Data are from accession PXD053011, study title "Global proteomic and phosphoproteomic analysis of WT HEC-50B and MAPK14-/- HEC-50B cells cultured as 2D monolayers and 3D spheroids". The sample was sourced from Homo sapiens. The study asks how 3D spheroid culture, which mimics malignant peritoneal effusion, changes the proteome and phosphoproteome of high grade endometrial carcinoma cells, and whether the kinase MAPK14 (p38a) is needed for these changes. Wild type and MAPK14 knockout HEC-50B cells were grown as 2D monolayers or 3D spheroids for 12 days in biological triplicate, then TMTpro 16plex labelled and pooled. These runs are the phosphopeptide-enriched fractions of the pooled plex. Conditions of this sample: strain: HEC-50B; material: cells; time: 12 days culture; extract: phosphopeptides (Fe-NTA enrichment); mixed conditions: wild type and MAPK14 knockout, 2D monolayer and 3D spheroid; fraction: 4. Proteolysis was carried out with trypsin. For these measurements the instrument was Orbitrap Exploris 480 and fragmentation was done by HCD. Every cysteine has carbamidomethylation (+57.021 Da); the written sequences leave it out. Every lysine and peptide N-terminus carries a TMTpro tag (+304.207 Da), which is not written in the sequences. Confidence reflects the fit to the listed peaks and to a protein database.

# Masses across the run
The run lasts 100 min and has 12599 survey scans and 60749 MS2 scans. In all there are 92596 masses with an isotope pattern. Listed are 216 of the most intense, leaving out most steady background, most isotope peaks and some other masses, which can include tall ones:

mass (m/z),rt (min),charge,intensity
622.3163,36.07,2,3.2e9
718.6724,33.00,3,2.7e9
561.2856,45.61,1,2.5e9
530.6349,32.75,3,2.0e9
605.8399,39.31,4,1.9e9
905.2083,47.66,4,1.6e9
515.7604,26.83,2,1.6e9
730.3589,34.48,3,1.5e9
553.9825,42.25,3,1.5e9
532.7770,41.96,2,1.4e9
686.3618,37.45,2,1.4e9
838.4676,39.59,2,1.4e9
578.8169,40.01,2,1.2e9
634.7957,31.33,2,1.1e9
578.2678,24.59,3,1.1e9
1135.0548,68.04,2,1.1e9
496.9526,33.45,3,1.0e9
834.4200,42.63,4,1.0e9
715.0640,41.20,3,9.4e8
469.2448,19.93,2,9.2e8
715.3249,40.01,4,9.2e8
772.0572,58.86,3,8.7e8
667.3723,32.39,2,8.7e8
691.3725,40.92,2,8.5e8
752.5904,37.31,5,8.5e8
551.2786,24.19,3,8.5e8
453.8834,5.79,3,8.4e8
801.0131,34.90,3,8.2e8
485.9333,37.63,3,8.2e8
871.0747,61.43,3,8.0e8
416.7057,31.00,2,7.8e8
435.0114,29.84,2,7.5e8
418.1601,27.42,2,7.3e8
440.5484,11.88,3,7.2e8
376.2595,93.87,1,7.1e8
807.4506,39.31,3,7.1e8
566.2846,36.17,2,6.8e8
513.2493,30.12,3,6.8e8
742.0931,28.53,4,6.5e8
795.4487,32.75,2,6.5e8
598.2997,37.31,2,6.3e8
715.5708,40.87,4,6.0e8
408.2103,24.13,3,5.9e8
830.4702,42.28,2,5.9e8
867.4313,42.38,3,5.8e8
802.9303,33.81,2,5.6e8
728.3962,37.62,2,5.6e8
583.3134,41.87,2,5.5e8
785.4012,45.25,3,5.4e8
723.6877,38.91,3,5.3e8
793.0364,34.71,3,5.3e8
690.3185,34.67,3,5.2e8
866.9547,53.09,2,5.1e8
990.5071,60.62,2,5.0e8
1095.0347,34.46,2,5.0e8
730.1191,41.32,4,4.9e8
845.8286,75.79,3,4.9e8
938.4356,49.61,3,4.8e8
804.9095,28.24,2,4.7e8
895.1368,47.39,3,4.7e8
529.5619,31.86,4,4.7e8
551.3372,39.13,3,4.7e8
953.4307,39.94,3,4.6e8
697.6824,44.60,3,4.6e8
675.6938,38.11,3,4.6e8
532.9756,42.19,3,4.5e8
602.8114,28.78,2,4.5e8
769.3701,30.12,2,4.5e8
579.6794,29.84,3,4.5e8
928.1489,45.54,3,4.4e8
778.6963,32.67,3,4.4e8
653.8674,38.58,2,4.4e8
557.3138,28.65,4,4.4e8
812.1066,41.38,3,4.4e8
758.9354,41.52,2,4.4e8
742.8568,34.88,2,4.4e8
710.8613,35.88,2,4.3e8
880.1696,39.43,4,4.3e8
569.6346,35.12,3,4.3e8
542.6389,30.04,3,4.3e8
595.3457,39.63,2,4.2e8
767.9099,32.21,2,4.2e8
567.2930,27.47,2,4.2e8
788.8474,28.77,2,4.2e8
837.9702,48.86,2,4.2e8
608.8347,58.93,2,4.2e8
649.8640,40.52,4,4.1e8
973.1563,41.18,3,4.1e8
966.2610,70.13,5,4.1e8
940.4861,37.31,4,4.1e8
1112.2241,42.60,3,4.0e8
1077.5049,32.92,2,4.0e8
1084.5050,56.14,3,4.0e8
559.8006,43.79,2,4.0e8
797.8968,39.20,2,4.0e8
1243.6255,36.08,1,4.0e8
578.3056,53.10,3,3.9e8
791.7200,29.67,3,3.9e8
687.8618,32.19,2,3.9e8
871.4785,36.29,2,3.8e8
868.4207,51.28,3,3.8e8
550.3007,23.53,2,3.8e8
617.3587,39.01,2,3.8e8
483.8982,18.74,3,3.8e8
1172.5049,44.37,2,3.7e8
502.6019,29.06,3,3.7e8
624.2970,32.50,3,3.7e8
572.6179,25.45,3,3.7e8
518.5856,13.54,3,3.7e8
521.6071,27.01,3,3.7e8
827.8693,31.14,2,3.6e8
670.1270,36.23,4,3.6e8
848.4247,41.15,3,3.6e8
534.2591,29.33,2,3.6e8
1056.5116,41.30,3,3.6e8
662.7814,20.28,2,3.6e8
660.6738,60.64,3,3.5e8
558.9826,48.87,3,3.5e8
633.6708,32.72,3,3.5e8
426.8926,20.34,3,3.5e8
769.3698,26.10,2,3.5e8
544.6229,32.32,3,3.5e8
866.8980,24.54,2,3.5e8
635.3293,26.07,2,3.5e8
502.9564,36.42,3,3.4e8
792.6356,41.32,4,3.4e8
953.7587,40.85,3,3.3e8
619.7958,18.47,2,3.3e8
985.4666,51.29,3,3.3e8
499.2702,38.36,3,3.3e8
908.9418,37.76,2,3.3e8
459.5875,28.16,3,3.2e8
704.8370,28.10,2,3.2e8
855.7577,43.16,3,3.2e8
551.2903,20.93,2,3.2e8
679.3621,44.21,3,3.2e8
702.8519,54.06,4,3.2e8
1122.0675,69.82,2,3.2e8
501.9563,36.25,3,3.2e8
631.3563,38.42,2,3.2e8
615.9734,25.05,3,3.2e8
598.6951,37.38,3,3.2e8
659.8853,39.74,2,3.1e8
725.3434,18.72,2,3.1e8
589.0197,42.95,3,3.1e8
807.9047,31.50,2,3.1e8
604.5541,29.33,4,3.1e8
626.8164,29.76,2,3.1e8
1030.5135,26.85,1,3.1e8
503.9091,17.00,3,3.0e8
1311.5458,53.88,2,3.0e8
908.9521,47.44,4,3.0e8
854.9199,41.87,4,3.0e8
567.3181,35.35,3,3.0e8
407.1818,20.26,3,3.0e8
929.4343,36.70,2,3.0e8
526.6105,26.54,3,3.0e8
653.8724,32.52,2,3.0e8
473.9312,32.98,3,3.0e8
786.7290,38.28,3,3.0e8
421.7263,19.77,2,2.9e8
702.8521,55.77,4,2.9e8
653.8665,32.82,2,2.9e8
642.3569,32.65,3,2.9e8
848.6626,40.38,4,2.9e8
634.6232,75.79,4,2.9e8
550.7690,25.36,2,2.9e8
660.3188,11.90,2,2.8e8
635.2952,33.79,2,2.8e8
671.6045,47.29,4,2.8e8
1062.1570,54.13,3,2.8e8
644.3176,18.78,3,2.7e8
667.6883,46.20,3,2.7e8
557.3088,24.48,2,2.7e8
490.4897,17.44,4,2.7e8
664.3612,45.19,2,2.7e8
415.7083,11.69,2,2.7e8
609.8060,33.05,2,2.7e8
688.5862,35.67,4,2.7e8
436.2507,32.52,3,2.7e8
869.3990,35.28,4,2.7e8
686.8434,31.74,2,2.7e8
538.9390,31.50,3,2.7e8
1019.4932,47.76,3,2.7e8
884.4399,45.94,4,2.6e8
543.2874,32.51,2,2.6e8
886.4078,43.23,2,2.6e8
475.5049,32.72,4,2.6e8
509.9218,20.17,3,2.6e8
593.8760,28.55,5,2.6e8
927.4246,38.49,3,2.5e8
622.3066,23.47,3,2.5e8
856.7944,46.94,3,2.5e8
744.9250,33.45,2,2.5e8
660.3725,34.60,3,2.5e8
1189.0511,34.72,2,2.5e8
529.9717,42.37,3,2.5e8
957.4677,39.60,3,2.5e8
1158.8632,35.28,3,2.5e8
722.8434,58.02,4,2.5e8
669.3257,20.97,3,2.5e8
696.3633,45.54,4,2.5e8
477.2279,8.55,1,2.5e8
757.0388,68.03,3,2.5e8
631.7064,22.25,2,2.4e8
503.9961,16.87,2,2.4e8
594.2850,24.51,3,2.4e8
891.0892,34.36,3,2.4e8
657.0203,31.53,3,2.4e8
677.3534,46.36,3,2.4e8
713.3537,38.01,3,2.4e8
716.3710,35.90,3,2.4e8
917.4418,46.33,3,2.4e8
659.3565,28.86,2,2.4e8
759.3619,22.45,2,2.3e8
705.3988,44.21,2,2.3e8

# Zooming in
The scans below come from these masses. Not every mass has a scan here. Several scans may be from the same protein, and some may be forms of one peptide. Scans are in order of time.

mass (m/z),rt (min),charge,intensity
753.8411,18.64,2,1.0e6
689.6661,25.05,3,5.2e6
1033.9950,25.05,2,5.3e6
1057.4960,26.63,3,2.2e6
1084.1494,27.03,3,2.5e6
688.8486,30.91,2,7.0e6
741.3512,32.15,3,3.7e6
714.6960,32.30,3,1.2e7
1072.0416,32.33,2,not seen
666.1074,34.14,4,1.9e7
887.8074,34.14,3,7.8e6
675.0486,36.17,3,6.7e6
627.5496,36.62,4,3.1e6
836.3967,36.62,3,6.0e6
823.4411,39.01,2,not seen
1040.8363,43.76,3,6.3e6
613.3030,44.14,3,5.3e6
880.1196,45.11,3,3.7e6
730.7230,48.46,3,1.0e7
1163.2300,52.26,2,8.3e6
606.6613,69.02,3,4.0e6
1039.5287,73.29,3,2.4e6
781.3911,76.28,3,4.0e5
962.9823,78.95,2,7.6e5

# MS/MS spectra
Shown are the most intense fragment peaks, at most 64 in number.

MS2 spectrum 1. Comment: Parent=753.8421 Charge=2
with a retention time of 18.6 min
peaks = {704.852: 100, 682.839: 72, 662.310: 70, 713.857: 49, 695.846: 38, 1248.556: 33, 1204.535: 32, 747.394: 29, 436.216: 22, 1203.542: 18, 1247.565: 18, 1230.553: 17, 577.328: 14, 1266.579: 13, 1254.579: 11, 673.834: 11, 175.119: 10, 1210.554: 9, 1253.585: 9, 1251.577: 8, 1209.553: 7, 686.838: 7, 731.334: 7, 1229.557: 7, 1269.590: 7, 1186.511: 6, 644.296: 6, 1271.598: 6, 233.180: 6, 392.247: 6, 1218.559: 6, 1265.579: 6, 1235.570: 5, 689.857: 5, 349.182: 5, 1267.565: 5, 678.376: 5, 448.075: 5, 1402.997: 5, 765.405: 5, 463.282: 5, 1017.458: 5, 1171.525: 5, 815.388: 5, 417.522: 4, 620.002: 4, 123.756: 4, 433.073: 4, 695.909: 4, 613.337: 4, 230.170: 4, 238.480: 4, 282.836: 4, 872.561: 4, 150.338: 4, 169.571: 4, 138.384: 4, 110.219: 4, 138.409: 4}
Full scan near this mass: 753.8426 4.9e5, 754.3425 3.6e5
Interpreted peaks: 175.119 = y1, 349.182 = y3, 392.247 = b1, 436.216 = y4, 463.282 = b2, 577.328 = b3, 644.296 = y6-H2O, 662.310 = y6, 678.376 = b4, 704.852 = parent-H3PO4++, 731.334 = y7-H3PO4, 747.394 = b5-H3PO4, 1017.458 = y10-H3PO4
Best hit: SANTS[Phospho]PESSSR - very high, 99%

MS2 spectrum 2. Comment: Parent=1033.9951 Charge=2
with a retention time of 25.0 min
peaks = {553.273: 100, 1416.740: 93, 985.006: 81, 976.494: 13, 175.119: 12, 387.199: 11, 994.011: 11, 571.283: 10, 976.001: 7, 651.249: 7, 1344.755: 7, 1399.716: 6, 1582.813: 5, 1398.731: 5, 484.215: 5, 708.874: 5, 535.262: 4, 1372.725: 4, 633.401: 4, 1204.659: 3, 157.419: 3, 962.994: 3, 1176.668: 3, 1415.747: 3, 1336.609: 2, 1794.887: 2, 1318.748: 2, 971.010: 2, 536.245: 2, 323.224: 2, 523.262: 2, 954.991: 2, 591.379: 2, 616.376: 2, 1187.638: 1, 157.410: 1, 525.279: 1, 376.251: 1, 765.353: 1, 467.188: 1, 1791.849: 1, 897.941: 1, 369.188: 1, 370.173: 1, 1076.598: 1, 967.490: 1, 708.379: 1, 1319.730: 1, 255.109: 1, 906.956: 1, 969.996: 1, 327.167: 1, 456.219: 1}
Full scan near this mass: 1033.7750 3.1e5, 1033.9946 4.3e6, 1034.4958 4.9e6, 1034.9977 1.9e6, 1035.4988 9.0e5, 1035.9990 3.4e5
Interpreted peaks: 175.119 = y1, 369.188 = y3-H2O, 370.173 = y3-NH3, 376.251 = b1, 387.199 = y3, 456.219 = y4-H3PO4, 553.273 = y5-H3PO4, 616.376 = b3-NH3, 633.401 = b3, 651.249 = y5, 708.874 = b11++, 765.353 = y7-H3PO4, 985.006 = parent-H3PO4++, 1076.598 = b8, 1176.668 = a9, 1187.638 = b9-NH3, 1204.659 = b9, 1336.609 = y13-H3PO4, 1398.731 = b11-H2O, 1399.716 = b11-NH3, 1416.740 = b11, 1582.813 = b13-H3PO4, 1794.887 = b15-H3PO4
Best hit: ATRPASTSQPDPS[Phospho]PDR - very high, 99%

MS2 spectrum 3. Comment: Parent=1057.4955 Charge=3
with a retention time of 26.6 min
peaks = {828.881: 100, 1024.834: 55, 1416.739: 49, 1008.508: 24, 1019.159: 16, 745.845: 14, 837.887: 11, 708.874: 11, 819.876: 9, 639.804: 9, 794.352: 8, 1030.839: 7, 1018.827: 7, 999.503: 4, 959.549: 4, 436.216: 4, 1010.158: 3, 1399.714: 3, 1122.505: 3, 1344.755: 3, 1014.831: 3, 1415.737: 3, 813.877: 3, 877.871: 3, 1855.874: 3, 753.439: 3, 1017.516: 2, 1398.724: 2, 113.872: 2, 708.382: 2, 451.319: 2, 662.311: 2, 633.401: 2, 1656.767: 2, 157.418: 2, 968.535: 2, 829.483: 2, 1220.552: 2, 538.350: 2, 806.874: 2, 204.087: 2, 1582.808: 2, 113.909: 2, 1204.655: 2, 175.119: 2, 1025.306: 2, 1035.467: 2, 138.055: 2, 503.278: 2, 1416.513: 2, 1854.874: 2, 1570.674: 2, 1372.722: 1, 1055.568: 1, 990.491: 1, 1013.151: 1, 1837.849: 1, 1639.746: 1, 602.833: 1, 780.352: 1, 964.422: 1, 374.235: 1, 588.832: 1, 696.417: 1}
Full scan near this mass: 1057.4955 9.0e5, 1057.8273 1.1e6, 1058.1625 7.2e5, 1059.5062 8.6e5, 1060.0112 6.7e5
Relative to scan 2, the neutral mass is about 1103.49 Da heavier. The peaks in common include scan 2's b3, b9, b11, b11++ and y1.
Interpreted peaks: 175.119 = y1, 436.216 = y4, 602.833 = b9++, 633.401 = b3, 639.804 = y12++, 662.311 = y6, 708.874 = b11++, 745.845 = y14++, 780.352 = y15-H3PO4++, 828.881 = y16-H3PO4++, 877.871 = y16++, 964.422 = y9, 1024.834 = parent-H3PO4+++, 1035.467 = y10, 1122.505 = y11, 1204.655 = b9, 1220.552 = y24-H3PO4++, 1398.724 = b11-H2O, 1399.714 = b11-NH3, 1416.739 = b11, 1582.808 = b13-H3PO4, 1656.767 = y16-H3PO4
Best hit: ATRPASTSQPDPS[Phospho]PDRSANTSPESSSR - high, 90%

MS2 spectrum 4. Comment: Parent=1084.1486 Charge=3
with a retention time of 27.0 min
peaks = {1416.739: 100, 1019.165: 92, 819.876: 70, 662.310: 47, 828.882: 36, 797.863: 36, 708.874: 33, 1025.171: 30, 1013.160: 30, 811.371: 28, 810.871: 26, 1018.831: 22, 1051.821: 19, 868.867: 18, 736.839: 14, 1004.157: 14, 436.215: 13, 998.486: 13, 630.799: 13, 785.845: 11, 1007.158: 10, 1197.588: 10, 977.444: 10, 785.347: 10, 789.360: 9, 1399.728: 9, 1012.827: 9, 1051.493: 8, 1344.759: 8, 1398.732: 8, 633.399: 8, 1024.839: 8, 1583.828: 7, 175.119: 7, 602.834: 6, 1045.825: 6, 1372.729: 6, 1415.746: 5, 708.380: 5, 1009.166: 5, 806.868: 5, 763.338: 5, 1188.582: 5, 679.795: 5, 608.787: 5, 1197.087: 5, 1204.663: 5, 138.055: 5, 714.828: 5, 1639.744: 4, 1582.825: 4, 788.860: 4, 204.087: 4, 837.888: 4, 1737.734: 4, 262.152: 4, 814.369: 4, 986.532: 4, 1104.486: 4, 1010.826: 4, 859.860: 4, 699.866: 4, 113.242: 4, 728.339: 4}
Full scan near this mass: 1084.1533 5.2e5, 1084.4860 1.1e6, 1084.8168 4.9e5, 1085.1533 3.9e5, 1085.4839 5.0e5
Relative to scan 3, this peptide measures about 79.96 Da heavier. Shared peaks include that scan's b3, b9, b9++, b11, b11++, y1, y4 and y6. Moved by the same mass, divided by the ion's charge: scan 3's y12++ to 679.795.
Interpreted peaks: 175.119 = y1, 262.152 = y2, 436.215 = y4, 602.834 = b9++, 630.799 = y12-H3PO4++, 633.399 = b3, 662.310 = y6, 679.795 = y12++, 699.866 = b11-H2O++, 708.874 = b11++, 736.839 = y14-H3PO4++, 868.867 = y16-H3PO4++, 1051.493 = parent-H3PO4+++, 1051.821 = parent-H3PO4+++ iso1, 1104.486 = y11-H3PO4, 1204.663 = b9, 1398.732 = b11-H2O, 1399.728 = b11-H2O iso1, 1416.739 = b11, 1582.825 = b13-H3PO4, 1583.828 = b13-H3PO4 iso1
Best hit: ATRPASTSQPDPS[Phospho]PDRSANTS[Phospho]PESSSR - moderate, 80%; ATRPASTSQPDPS[Phospho]PDRS[Phospho]ANTSPESSSR - very low, 5%; other - very low, 15%

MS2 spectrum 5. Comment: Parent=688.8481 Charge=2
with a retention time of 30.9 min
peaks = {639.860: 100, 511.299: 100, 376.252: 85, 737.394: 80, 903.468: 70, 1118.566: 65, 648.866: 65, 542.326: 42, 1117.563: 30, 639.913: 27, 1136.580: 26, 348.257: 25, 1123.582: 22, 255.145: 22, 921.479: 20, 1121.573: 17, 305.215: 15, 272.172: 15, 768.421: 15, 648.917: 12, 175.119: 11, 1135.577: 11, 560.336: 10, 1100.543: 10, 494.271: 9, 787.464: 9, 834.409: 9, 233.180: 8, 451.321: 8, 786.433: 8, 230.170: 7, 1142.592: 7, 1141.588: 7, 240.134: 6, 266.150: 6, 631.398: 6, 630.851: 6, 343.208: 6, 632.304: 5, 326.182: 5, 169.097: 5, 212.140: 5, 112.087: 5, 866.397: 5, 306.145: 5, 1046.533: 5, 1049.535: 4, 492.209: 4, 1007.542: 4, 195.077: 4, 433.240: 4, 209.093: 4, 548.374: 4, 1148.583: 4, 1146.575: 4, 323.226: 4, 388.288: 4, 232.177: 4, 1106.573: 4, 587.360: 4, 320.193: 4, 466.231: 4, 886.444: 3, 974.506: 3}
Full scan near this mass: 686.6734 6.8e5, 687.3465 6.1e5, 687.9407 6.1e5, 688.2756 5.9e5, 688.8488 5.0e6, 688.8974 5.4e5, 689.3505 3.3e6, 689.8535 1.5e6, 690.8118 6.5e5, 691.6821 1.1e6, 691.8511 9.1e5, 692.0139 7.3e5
Interpreted peaks: 112.087 = Imm-R-NH3, 169.097 = int(PA), 175.119 = y1, 240.134 = int(PAA), 255.145 = y2-NH3, 272.172 = y2, 305.215 = tag ion, 326.182 = y3-NH3, 343.208 = y3, 348.257 = a1, 376.252 = b1, 466.231 = int(PEPAA), 494.271 = y5-NH3, 511.299 = y5, 542.326 = b3-H3PO4, 639.860 = parent-H3PO4++, 737.394 = y7, 768.421 = b5-H3PO4, 866.397 = b5, 903.468 = y9-H3PO4, 1007.542 = b8-H3PO4
Best hit: APS[Phospho]PEPAAPR - very high, 99%

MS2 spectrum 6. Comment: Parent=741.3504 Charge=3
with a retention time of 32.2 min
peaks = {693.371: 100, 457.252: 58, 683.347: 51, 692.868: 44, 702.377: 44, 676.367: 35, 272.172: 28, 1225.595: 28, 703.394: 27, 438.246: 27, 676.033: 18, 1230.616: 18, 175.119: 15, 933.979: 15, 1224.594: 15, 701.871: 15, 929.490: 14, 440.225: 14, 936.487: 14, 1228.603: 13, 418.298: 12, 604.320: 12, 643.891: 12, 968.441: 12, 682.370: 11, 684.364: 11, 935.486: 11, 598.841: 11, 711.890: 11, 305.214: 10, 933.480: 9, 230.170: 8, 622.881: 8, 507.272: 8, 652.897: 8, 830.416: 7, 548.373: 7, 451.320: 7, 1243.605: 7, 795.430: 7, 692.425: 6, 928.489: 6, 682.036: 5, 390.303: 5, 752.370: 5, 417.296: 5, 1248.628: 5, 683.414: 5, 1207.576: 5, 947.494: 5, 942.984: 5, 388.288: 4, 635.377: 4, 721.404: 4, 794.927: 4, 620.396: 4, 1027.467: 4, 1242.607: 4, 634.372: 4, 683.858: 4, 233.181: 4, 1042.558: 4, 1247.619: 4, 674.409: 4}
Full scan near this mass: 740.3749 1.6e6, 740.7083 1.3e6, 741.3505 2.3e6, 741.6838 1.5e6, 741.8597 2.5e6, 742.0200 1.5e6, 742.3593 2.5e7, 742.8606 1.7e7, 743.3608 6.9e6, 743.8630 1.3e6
Interpreted peaks: 175.119 = y1, 272.172 = y2, 305.214 = tag ion, 438.246 = y4-H3PO4, 507.272 = b2, 598.841 = b6++, 711.890 = b8++, 794.927 = b10-H3PO4++, 795.430 = b10-H3PO4++ iso1
Best hit: SDGEAKPEPS[Phospho]PS[Phospho]PR - high, 90%

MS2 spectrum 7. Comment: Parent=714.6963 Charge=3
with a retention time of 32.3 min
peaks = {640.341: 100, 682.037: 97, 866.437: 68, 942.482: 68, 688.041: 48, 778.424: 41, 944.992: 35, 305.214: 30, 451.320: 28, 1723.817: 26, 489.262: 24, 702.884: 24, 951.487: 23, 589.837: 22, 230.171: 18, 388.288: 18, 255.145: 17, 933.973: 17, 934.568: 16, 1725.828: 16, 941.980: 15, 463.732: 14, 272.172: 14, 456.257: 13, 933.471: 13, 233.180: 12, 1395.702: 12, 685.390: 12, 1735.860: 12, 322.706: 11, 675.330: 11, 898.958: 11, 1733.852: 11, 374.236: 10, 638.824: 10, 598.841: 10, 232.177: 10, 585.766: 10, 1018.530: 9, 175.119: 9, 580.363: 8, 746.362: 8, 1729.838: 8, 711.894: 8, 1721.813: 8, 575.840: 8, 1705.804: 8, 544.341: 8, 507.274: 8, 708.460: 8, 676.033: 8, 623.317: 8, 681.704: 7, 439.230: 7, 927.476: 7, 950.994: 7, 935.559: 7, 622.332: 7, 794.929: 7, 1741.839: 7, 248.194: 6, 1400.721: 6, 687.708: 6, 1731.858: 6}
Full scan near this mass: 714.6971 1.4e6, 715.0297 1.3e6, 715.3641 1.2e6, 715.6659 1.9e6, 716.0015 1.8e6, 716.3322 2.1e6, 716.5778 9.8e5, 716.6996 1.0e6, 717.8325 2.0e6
Interpreted peaks: 175.119 = y1, 255.145 = y2-NH3, 272.172 = y2, 305.214 = tag ion, 439.230 = y4-NH3, 456.257 = y4, 489.262 = b2-H3PO4, 589.837 = b6-H3PO4++, 622.332 = y6-H2O, 623.317 = y6-NH3, 638.824 = b6++, 640.341 = y6, 675.330 = b4-H3PO4, 682.037 = parent-H3PO4+++, 685.390 = y10++, 702.884 = b8-H3PO4++, 746.362 = b5-H3PO4, 778.424 = y12++, 794.929 = b10-H3PO4++, 866.437 = y8
Best hit: S[Phospho]DGEAKPEPSPSPR - very high, 99%

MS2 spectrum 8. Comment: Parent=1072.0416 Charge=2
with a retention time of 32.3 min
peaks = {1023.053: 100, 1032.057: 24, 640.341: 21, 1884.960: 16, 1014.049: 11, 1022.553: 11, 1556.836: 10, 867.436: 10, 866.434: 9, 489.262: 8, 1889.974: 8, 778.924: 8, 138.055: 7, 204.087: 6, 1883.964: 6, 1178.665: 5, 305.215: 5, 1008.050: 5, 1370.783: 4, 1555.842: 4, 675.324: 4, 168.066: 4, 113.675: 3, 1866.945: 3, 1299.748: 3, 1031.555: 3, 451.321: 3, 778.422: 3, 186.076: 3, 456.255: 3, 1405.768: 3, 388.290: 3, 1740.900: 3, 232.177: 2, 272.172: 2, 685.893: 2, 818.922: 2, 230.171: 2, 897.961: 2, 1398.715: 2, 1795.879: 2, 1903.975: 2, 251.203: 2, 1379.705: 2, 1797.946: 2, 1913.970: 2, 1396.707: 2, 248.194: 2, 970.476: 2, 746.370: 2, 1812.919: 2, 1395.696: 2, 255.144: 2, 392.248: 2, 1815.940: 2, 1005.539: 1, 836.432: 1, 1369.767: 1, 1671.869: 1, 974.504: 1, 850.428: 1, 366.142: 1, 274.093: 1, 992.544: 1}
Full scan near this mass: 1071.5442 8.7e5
Interpreted peaks: 255.144 = y2-NH3, 272.172 = y2, 305.215 = tag ion, 456.255 = y4, 489.262 = b2-H3PO4, 640.341 = y6, 675.324 = b4-H3PO4, 746.370 = b5-H3PO4, 778.422 = y12++, 778.924 = y12++ iso1, 866.434 = y8, 867.436 = y8 iso1, 1022.553 = parent-H3PO4++, 1023.053 = parent-H3PO4++ iso1, 1178.665 = b6-H3PO4, 1369.767 = y10, 1555.842 = y12, 1556.836 = y12 iso1
Best hit: S[Phospho]DGEAKPEPSPSPR via the M+1 peak - very high, 99%

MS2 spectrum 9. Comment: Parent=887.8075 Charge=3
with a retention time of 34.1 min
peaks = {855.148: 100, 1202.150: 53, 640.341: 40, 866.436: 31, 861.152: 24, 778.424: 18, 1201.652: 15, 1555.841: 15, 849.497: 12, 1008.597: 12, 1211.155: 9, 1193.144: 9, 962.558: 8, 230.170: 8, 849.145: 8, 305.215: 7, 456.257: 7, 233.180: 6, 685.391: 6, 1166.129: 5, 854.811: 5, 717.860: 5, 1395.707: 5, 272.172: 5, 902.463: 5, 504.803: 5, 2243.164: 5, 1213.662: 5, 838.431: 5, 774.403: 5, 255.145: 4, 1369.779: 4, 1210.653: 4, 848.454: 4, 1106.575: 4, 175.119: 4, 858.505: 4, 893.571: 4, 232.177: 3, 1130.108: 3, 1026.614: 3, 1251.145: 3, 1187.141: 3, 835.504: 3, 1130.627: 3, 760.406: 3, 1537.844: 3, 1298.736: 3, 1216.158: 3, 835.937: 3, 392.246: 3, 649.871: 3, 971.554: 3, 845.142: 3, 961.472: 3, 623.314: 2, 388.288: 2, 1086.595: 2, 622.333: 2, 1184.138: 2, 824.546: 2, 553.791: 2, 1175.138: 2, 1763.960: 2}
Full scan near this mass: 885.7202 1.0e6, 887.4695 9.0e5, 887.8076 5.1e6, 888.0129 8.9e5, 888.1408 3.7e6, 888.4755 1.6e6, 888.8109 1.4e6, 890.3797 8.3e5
Against scan 7, the neutral mass is about 519.33 Da heavier. Shared peaks include scan 7's y1, y2, y4, y6, y8, y10++ and y12++.
Interpreted peaks: 175.119 = y1, 255.145 = y2-NH3, 272.172 = y2, 305.215 = tag ion, 392.246 = b1, 456.257 = y4, 504.803 = b4-H3PO4++, 553.791 = b4++, 622.333 = y6-H2O, 623.314 = y6-NH3, 640.341 = y6, 649.871 = y9++, 685.391 = y10++, 778.424 = y12++, 824.546 = b2, 835.937 = y13++, 849.497 = b8-H3PO4++, 855.148 = parent-H3PO4+++, 866.436 = y8, 893.571 = b3-H3PO4, 962.558 = b10-H3PO4++, 1008.597 = b4-H3PO4, 1086.595 = y15-H3PO4++, 1106.575 = b4, 1298.736 = y9, 1369.779 = y10, 1555.841 = y12
Best hit: SKS[Phospho]DGEAKPEPSPSPR - very high, 98%

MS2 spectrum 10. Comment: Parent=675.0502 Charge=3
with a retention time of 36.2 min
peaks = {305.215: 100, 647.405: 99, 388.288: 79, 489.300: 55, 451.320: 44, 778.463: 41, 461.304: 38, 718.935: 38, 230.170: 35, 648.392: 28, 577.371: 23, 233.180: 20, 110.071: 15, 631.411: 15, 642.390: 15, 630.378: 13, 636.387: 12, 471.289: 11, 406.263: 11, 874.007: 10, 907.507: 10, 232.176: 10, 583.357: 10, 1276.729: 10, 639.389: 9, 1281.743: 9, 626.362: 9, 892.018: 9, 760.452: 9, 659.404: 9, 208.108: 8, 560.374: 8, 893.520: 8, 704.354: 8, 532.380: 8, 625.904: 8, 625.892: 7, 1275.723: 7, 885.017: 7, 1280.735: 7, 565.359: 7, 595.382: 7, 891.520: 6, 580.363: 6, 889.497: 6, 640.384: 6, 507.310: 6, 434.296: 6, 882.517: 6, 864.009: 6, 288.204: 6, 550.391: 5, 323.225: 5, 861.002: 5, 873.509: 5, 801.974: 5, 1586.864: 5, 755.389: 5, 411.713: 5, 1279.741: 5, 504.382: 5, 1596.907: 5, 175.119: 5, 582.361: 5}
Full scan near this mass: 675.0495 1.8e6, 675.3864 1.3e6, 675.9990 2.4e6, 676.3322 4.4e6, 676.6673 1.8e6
Interpreted peaks: 305.215 = tag ion, 406.263 = b1, 434.296 = y1-NH3, 451.320 = y1, 489.300 = b2-H3PO4, 580.363 = y2, 642.390 = parent-H3PO4+++, 659.404 = int(PKE), 718.935 = y7++, 760.452 = y4-H2O, 778.463 = y4, 889.497 = y5-H2O, 907.507 = y5
Best hit: TT[Phospho]PKEPTEK - very high, 98%

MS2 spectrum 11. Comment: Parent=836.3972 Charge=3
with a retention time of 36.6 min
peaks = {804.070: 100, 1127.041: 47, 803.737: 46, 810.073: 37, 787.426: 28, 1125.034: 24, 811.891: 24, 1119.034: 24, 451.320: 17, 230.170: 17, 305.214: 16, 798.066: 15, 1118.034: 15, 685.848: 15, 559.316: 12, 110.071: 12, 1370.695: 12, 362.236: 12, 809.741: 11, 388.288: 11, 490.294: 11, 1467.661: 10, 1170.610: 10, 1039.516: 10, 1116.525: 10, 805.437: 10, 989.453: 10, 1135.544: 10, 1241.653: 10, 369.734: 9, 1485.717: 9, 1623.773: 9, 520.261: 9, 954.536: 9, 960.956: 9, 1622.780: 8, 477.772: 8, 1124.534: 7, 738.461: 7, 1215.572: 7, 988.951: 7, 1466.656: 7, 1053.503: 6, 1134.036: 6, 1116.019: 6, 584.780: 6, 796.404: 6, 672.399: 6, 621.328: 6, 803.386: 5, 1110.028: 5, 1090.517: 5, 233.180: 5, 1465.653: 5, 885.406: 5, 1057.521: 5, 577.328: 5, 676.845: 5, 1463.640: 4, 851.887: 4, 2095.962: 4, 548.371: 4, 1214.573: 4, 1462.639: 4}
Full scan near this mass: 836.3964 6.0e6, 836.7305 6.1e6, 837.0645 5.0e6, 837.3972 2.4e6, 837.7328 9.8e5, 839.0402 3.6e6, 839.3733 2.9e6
Interpreted peaks: 110.071 = Imm-H, 305.214 = tag ion, 362.236 = b1, 369.734 = y3++, 451.320 = y1, 477.772 = y5++, 490.294 = b2, 520.261 = b7-H3PO4++, 559.316 = b3-H3PO4, 584.780 = b8-H3PO4++, 621.328 = y8++, 672.399 = b4-H3PO4, 676.845 = y9-H2O++, 685.848 = y9++, 738.461 = y3, 787.426 = b5-H3PO4, 803.386 = y11-NH3++, 803.737 = parent-H3PO4+++, 804.070 = parent-H3PO4+++ iso1, 811.891 = y11++, 885.406 = b5, 954.536 = y5, 1039.516 = b7-H3PO4, 1170.610 = y7, 1241.653 = y8, 1370.695 = y9, 1485.717 = y10, 1622.780 = y11, 1623.773 = y11 iso1
Best hit: GQS[Phospho]LDHDEASESEMRK - very high, 99%

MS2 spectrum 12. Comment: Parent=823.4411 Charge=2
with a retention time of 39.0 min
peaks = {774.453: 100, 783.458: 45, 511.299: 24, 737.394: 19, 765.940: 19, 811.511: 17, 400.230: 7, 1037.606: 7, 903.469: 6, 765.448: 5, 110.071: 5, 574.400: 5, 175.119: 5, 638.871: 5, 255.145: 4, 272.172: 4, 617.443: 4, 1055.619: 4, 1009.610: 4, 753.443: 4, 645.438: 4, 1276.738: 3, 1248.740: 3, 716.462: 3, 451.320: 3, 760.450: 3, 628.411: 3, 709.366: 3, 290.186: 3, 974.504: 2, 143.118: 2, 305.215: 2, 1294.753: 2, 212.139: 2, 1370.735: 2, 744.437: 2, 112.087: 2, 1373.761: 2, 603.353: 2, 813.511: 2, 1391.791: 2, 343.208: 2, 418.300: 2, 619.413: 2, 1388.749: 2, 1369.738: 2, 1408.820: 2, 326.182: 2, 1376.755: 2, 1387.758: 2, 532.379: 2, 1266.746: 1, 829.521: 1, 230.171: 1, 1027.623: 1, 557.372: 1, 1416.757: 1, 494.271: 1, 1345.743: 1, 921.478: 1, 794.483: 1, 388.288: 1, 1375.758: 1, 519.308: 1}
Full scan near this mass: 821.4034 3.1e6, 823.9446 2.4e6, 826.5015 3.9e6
Compared with scan 5, the neutral mass is about 269.19 Da heavier. Shared peaks include scan 5's y1, y2, y3, y5 and y7. Shifted by that mass: that scan's b1 to 645.438 (b3 here).
Interpreted peaks: 112.087 = Imm-R-NH3, 175.119 = y1, 255.145 = y2-NH3, 272.172 = y2, 305.215 = tag ion, 326.182 = y3-NH3, 343.208 = y3, 418.300 = b1, 494.271 = y5-NH3, 511.299 = y5, 519.308 = b7-H3PO4++, 557.372 = b2-NH3, 574.400 = b2, 603.353 = b9-H3PO4++, 617.443 = a3, 628.411 = b3-NH3, 638.871 = b10-H3PO4++, 645.438 = b3, 737.394 = y7, 774.453 = parent-H3PO4++, 811.511 = b5-H3PO4, 903.469 = y9-H3PO4, 974.504 = y10-H3PO4, 1037.606 = b7-H3PO4, 1276.738 = b10-H3PO4
Best hit: LRAPS[Phospho]PEPAAPR - very high, 99%

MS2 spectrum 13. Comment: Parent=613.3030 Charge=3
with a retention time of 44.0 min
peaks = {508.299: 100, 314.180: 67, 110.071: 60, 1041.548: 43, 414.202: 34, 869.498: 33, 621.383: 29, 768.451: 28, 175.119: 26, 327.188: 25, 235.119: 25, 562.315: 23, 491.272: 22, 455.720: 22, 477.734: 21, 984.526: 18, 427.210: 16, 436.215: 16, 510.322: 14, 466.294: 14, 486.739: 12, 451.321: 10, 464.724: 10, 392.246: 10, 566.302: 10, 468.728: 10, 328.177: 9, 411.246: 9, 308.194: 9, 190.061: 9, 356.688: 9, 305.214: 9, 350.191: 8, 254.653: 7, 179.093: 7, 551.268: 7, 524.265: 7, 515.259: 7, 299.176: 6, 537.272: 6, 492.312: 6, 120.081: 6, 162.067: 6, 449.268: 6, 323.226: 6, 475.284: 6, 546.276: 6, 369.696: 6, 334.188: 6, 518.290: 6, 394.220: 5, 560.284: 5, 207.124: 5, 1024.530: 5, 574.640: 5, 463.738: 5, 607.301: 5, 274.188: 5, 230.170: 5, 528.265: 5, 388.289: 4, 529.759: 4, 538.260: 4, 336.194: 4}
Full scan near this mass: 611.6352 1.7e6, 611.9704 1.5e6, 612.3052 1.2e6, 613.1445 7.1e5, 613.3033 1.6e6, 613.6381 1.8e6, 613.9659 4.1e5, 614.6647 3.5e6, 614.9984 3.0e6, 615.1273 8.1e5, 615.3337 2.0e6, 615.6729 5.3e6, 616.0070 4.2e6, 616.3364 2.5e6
Interpreted peaks: 110.071 = Imm-H, 120.081 = Imm-F, 175.119 = y1, 207.124 = int(PH-CO), 235.119 = int(PH), 254.653 = y4++, 274.188 = y2, 305.214 = tag ion, 334.188 = int(PHV), 350.191 = b4-H3PO4++, 392.246 = b1, 394.220 = y3-NH3, 411.246 = y3, 436.215 = b6-H3PO4++, 475.284 = b2-H3PO4, 486.739 = b7-H3PO4++, 491.272 = y4-NH3, 508.299 = y4, 562.315 = b3-H3PO4, 607.301 = parent-H2O+++, 621.383 = y5, 768.451 = y6, 869.498 = y7, 984.526 = y8, 1024.530 = y9-NH3, 1041.548 = y9
Best hit: ST[Phospho]SHGDTFLPHVR - low, 60%; STS[Phospho]HGDTFLPHVR - very low, 30%; S[Phospho]TSHGDTFLPHVR - very low, 10%

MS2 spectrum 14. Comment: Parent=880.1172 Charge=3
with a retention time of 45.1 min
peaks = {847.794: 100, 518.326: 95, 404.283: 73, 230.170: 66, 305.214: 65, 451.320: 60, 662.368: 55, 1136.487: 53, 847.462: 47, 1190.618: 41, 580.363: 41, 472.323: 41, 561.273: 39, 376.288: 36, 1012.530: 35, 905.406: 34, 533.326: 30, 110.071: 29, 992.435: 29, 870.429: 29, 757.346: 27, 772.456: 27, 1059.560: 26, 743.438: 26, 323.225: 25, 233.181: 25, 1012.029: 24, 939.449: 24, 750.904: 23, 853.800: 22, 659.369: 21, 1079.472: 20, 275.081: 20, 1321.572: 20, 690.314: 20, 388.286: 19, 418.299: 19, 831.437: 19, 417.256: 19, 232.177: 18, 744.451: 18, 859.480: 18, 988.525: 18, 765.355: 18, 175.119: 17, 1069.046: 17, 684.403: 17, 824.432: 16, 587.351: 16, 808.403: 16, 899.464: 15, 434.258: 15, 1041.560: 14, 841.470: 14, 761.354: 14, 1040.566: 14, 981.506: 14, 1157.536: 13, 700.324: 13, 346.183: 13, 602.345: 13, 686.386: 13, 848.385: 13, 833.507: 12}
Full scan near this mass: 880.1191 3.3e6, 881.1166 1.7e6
Interpreted peaks: 305.214 = tag ion, 376.288 = a1, 404.283 = b1, 451.320 = y1, 518.326 = b2, 580.363 = y2, 686.386 = y6++, 743.438 = b4, 750.904 = y7++, 824.432 = y4, 847.462 = parent-H3PO4+++, 847.794 = parent-H3PO4+++ iso1, 1012.029 = y12-H3PO4++, 1012.530 = y12-H3PO4++ iso1, 1040.566 = b7-H3PO4, 1069.046 = y13-H3PO4++
Best hit: VNPQIS[Phospho]DEKDEDEK - very high, 99%

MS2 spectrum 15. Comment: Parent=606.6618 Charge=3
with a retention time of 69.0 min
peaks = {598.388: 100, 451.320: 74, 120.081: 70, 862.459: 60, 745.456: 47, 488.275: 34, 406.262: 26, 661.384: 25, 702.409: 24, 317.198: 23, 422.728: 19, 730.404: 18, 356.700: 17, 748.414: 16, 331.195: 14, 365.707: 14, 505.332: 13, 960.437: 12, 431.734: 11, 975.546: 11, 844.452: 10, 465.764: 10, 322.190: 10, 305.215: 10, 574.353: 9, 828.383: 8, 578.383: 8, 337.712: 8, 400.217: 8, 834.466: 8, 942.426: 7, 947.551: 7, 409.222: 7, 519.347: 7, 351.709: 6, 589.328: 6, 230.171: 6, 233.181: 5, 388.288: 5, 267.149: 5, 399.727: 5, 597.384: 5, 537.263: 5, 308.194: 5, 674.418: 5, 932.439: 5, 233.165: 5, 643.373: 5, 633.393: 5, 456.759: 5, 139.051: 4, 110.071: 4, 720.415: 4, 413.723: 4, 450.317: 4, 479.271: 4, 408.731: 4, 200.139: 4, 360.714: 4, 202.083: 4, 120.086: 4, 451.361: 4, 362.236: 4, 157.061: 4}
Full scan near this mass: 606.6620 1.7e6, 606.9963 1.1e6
Interpreted peaks: 120.081 = Imm-F, 202.083 = int(SN), 305.215 = tag ion, 406.262 = b1, 451.320 = y1, 505.332 = b2, 574.353 = b3-H3PO4, 598.388 = y2, 661.384 = b4-H3PO4, 745.456 = y3, 748.414 = b5-H3PO4, 828.383 = b5-H2O, 862.459 = b6-H3PO4, 932.439 = a6, 942.426 = b6-H2O, 960.437 = b6, 975.546 = b7-H3PO4
Best hit: TVS[Phospho]SSNLFFK - moderate, 80%; TVSS[Phospho]SNLFFK - very low, 15%

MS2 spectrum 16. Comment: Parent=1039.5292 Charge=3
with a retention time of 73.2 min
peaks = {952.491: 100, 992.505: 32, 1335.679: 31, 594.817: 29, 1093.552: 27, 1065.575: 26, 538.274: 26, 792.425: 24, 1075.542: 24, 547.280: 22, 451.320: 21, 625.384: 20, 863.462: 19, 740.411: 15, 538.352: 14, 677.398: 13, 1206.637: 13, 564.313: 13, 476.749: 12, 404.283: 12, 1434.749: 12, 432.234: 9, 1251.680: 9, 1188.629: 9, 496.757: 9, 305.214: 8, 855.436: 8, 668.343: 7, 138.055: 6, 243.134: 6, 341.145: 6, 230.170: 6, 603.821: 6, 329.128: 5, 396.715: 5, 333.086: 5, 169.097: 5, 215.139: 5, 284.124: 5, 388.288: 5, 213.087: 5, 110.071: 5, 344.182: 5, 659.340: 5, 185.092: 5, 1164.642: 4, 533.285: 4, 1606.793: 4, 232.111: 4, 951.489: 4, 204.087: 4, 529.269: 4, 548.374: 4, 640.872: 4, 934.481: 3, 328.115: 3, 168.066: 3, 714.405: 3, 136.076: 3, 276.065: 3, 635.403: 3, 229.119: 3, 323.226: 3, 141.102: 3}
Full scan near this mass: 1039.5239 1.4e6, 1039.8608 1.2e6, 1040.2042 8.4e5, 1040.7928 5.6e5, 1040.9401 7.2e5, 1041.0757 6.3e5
Interpreted peaks: 185.092 = int(PD-CO), 213.087 = int(PD), 215.139 = int(TL), 229.119 = int(ID), 243.134 = int(LE), 276.065 = int(DC), 305.214 = tag ion, 328.115 = int(PDD), 333.086 = int(GDC), 344.182 = int(ETL), 404.283 = b1, 451.320 = y1, 476.749 = y6++, 538.352 = y2, 564.313 = b2, 625.384 = y3, 677.398 = b3, 740.411 = y4, 792.425 = b4, 855.436 = y5, 863.462 = b5, 934.481 = y6-H2O, 952.491 = y6, 992.505 = b6, 1065.575 = y7, 1075.542 = b7-H2O, 1093.552 = b7, 1164.642 = y8, 1188.629 = b8-H2O, 1206.637 = b8, 1251.680 = y9, 1335.679 = b9, 1434.749 = b10, 1606.793 = b12
Best hit: VCIDAETLEVGDCVSVIPDDSSK - very high, 99%

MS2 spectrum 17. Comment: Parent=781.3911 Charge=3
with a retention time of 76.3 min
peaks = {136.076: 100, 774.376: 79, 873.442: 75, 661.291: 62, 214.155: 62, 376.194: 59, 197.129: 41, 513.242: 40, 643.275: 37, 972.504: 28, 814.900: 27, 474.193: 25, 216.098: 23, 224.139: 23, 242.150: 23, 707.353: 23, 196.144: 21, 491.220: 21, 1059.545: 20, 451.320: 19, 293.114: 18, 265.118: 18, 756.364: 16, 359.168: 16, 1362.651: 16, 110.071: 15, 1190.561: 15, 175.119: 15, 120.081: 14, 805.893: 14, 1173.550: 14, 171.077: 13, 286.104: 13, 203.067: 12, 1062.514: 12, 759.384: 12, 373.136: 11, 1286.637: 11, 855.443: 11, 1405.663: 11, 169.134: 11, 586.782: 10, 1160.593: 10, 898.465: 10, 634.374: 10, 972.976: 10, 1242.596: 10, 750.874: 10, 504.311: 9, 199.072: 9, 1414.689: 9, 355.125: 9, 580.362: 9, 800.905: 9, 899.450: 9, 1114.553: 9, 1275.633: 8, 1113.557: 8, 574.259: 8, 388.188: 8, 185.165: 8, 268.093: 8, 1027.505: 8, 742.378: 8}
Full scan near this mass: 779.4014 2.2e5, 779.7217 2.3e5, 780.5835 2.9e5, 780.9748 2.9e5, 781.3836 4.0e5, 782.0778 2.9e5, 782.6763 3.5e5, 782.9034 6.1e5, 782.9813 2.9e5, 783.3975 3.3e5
Interpreted peaks: no ion series assigned
Best hit: unassigned

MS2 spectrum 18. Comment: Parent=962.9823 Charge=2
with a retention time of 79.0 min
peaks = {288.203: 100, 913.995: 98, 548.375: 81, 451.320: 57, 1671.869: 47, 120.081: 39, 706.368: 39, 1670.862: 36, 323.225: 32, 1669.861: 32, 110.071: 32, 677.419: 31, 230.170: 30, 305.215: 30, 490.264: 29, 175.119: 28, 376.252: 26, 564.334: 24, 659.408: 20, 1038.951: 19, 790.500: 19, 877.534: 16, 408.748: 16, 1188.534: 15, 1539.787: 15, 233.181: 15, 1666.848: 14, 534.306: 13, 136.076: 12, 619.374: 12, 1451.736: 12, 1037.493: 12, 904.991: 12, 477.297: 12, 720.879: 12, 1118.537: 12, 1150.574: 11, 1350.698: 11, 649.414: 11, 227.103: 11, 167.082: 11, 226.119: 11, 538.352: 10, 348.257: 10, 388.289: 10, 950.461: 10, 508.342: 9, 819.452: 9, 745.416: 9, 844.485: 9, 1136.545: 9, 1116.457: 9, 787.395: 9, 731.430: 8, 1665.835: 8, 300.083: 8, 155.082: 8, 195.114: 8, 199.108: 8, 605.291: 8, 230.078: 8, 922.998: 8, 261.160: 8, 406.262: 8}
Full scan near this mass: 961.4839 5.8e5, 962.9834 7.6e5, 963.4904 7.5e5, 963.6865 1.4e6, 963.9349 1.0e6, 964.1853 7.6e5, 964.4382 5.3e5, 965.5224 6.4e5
Interpreted peaks: 136.076 = Imm-Y, 175.119 = y1, 288.203 = y2, 305.215 = tag ion, 348.257 = a1, 376.252 = b1, 477.297 = b2, 490.264 = y4, 564.334 = b3, 605.291 = y5, 659.408 = b4-H2O, 677.419 = b4, 787.395 = y7-H3PO4, 790.500 = b5, 877.534 = b6, 913.995 = parent-H3PO4++, 950.461 = y8-H3PO4, 1037.493 = y9-H3PO4, 1150.574 = y10-H3PO4, 1350.698 = y12-H3PO4, 1451.736 = y13-H3PO4, 1539.787 = b12-H3PO4
Best hit: ATSILSYLS[Phospho]DSDLR - very high, 99%

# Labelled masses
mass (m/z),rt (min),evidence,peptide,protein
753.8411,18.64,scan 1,SANTS[Phospho]PESSSR,BCL3
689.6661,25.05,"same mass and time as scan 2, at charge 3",ATRPASTSQPDPS[Phospho]PDR,BCL3
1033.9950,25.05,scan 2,ATRPASTSQPDPS[Phospho]PDR,BCL3
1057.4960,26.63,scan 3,ATRPASTSQPDPS[Phospho]PDRSANTSPESSSR,BCL3
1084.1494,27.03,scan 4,ATRPASTSQPDPS[Phospho]PDRSANTS[Phospho]PESSSR (site uncertain),BCL3
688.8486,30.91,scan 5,APS[Phospho]PEPAAPR,BCL3
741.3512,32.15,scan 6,SDGEAKPEPS[Phospho]PS[Phospho]PR,DNMT1
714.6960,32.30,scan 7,S[Phospho]DGEAKPEPSPSPR,DNMT1
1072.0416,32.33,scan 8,S[Phospho]DGEAKPEPSPSPR via the M+1 peak,DNMT1
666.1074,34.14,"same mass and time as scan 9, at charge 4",SKS[Phospho]DGEAKPEPSPSPR,DNMT1
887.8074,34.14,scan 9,SKS[Phospho]DGEAKPEPSPSPR,DNMT1
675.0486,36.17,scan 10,TT[Phospho]PKEPTEK,DNMT1
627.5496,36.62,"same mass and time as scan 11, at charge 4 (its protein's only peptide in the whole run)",GQS[Phospho]LDHDEASESEMRK,SMTNL2 (rests on one peptide)
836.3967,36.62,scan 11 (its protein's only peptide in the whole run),GQS[Phospho]LDHDEASESEMRK,SMTNL2 (rests on one peptide)
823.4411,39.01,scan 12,LRAPS[Phospho]PEPAAPR,BCL3
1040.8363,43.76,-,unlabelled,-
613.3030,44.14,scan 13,ST[Phospho]SHGDTFLPHVR (site uncertain),FRMD5
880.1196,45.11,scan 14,VNPQIS[Phospho]DEKDEDEK,DNMT1
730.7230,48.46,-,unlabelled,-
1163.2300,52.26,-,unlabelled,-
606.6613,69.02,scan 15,TVS[Phospho]SSNLFFK (site uncertain),FRMD5
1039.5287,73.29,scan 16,VCIDAETLEVGDCVSVIPDDSSK,DNMT1
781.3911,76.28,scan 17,unlabelled,-
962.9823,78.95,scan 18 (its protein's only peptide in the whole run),ATSILSYLS[Phospho]DSDLR,RIPOR3 (rests on one peptide)

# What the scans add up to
- Scans 1, 2, 3, 4, 5 and 12: 5 peptides of B-cell lymphoma 3 protein (BCL3, P20749). These scans cover residues 37-48 and 362-388 of its 454 residues.
- Scans 6, 7, 8, 9, 10, 14 and 16: 5 peptides of DNA (cytosine-5)-methyltransferase 1 (DNMT1, P26358). These scans cover residues 141-156, 307-320, 327-335 and 750-772 of its 1616 residues.
- Scans 13 and 15: 2 peptides of FERM domain-containing protein 5 (FRMD5, Q7Z6J6). These scans cover residues 304-313 and 394-406 of its 570 residues.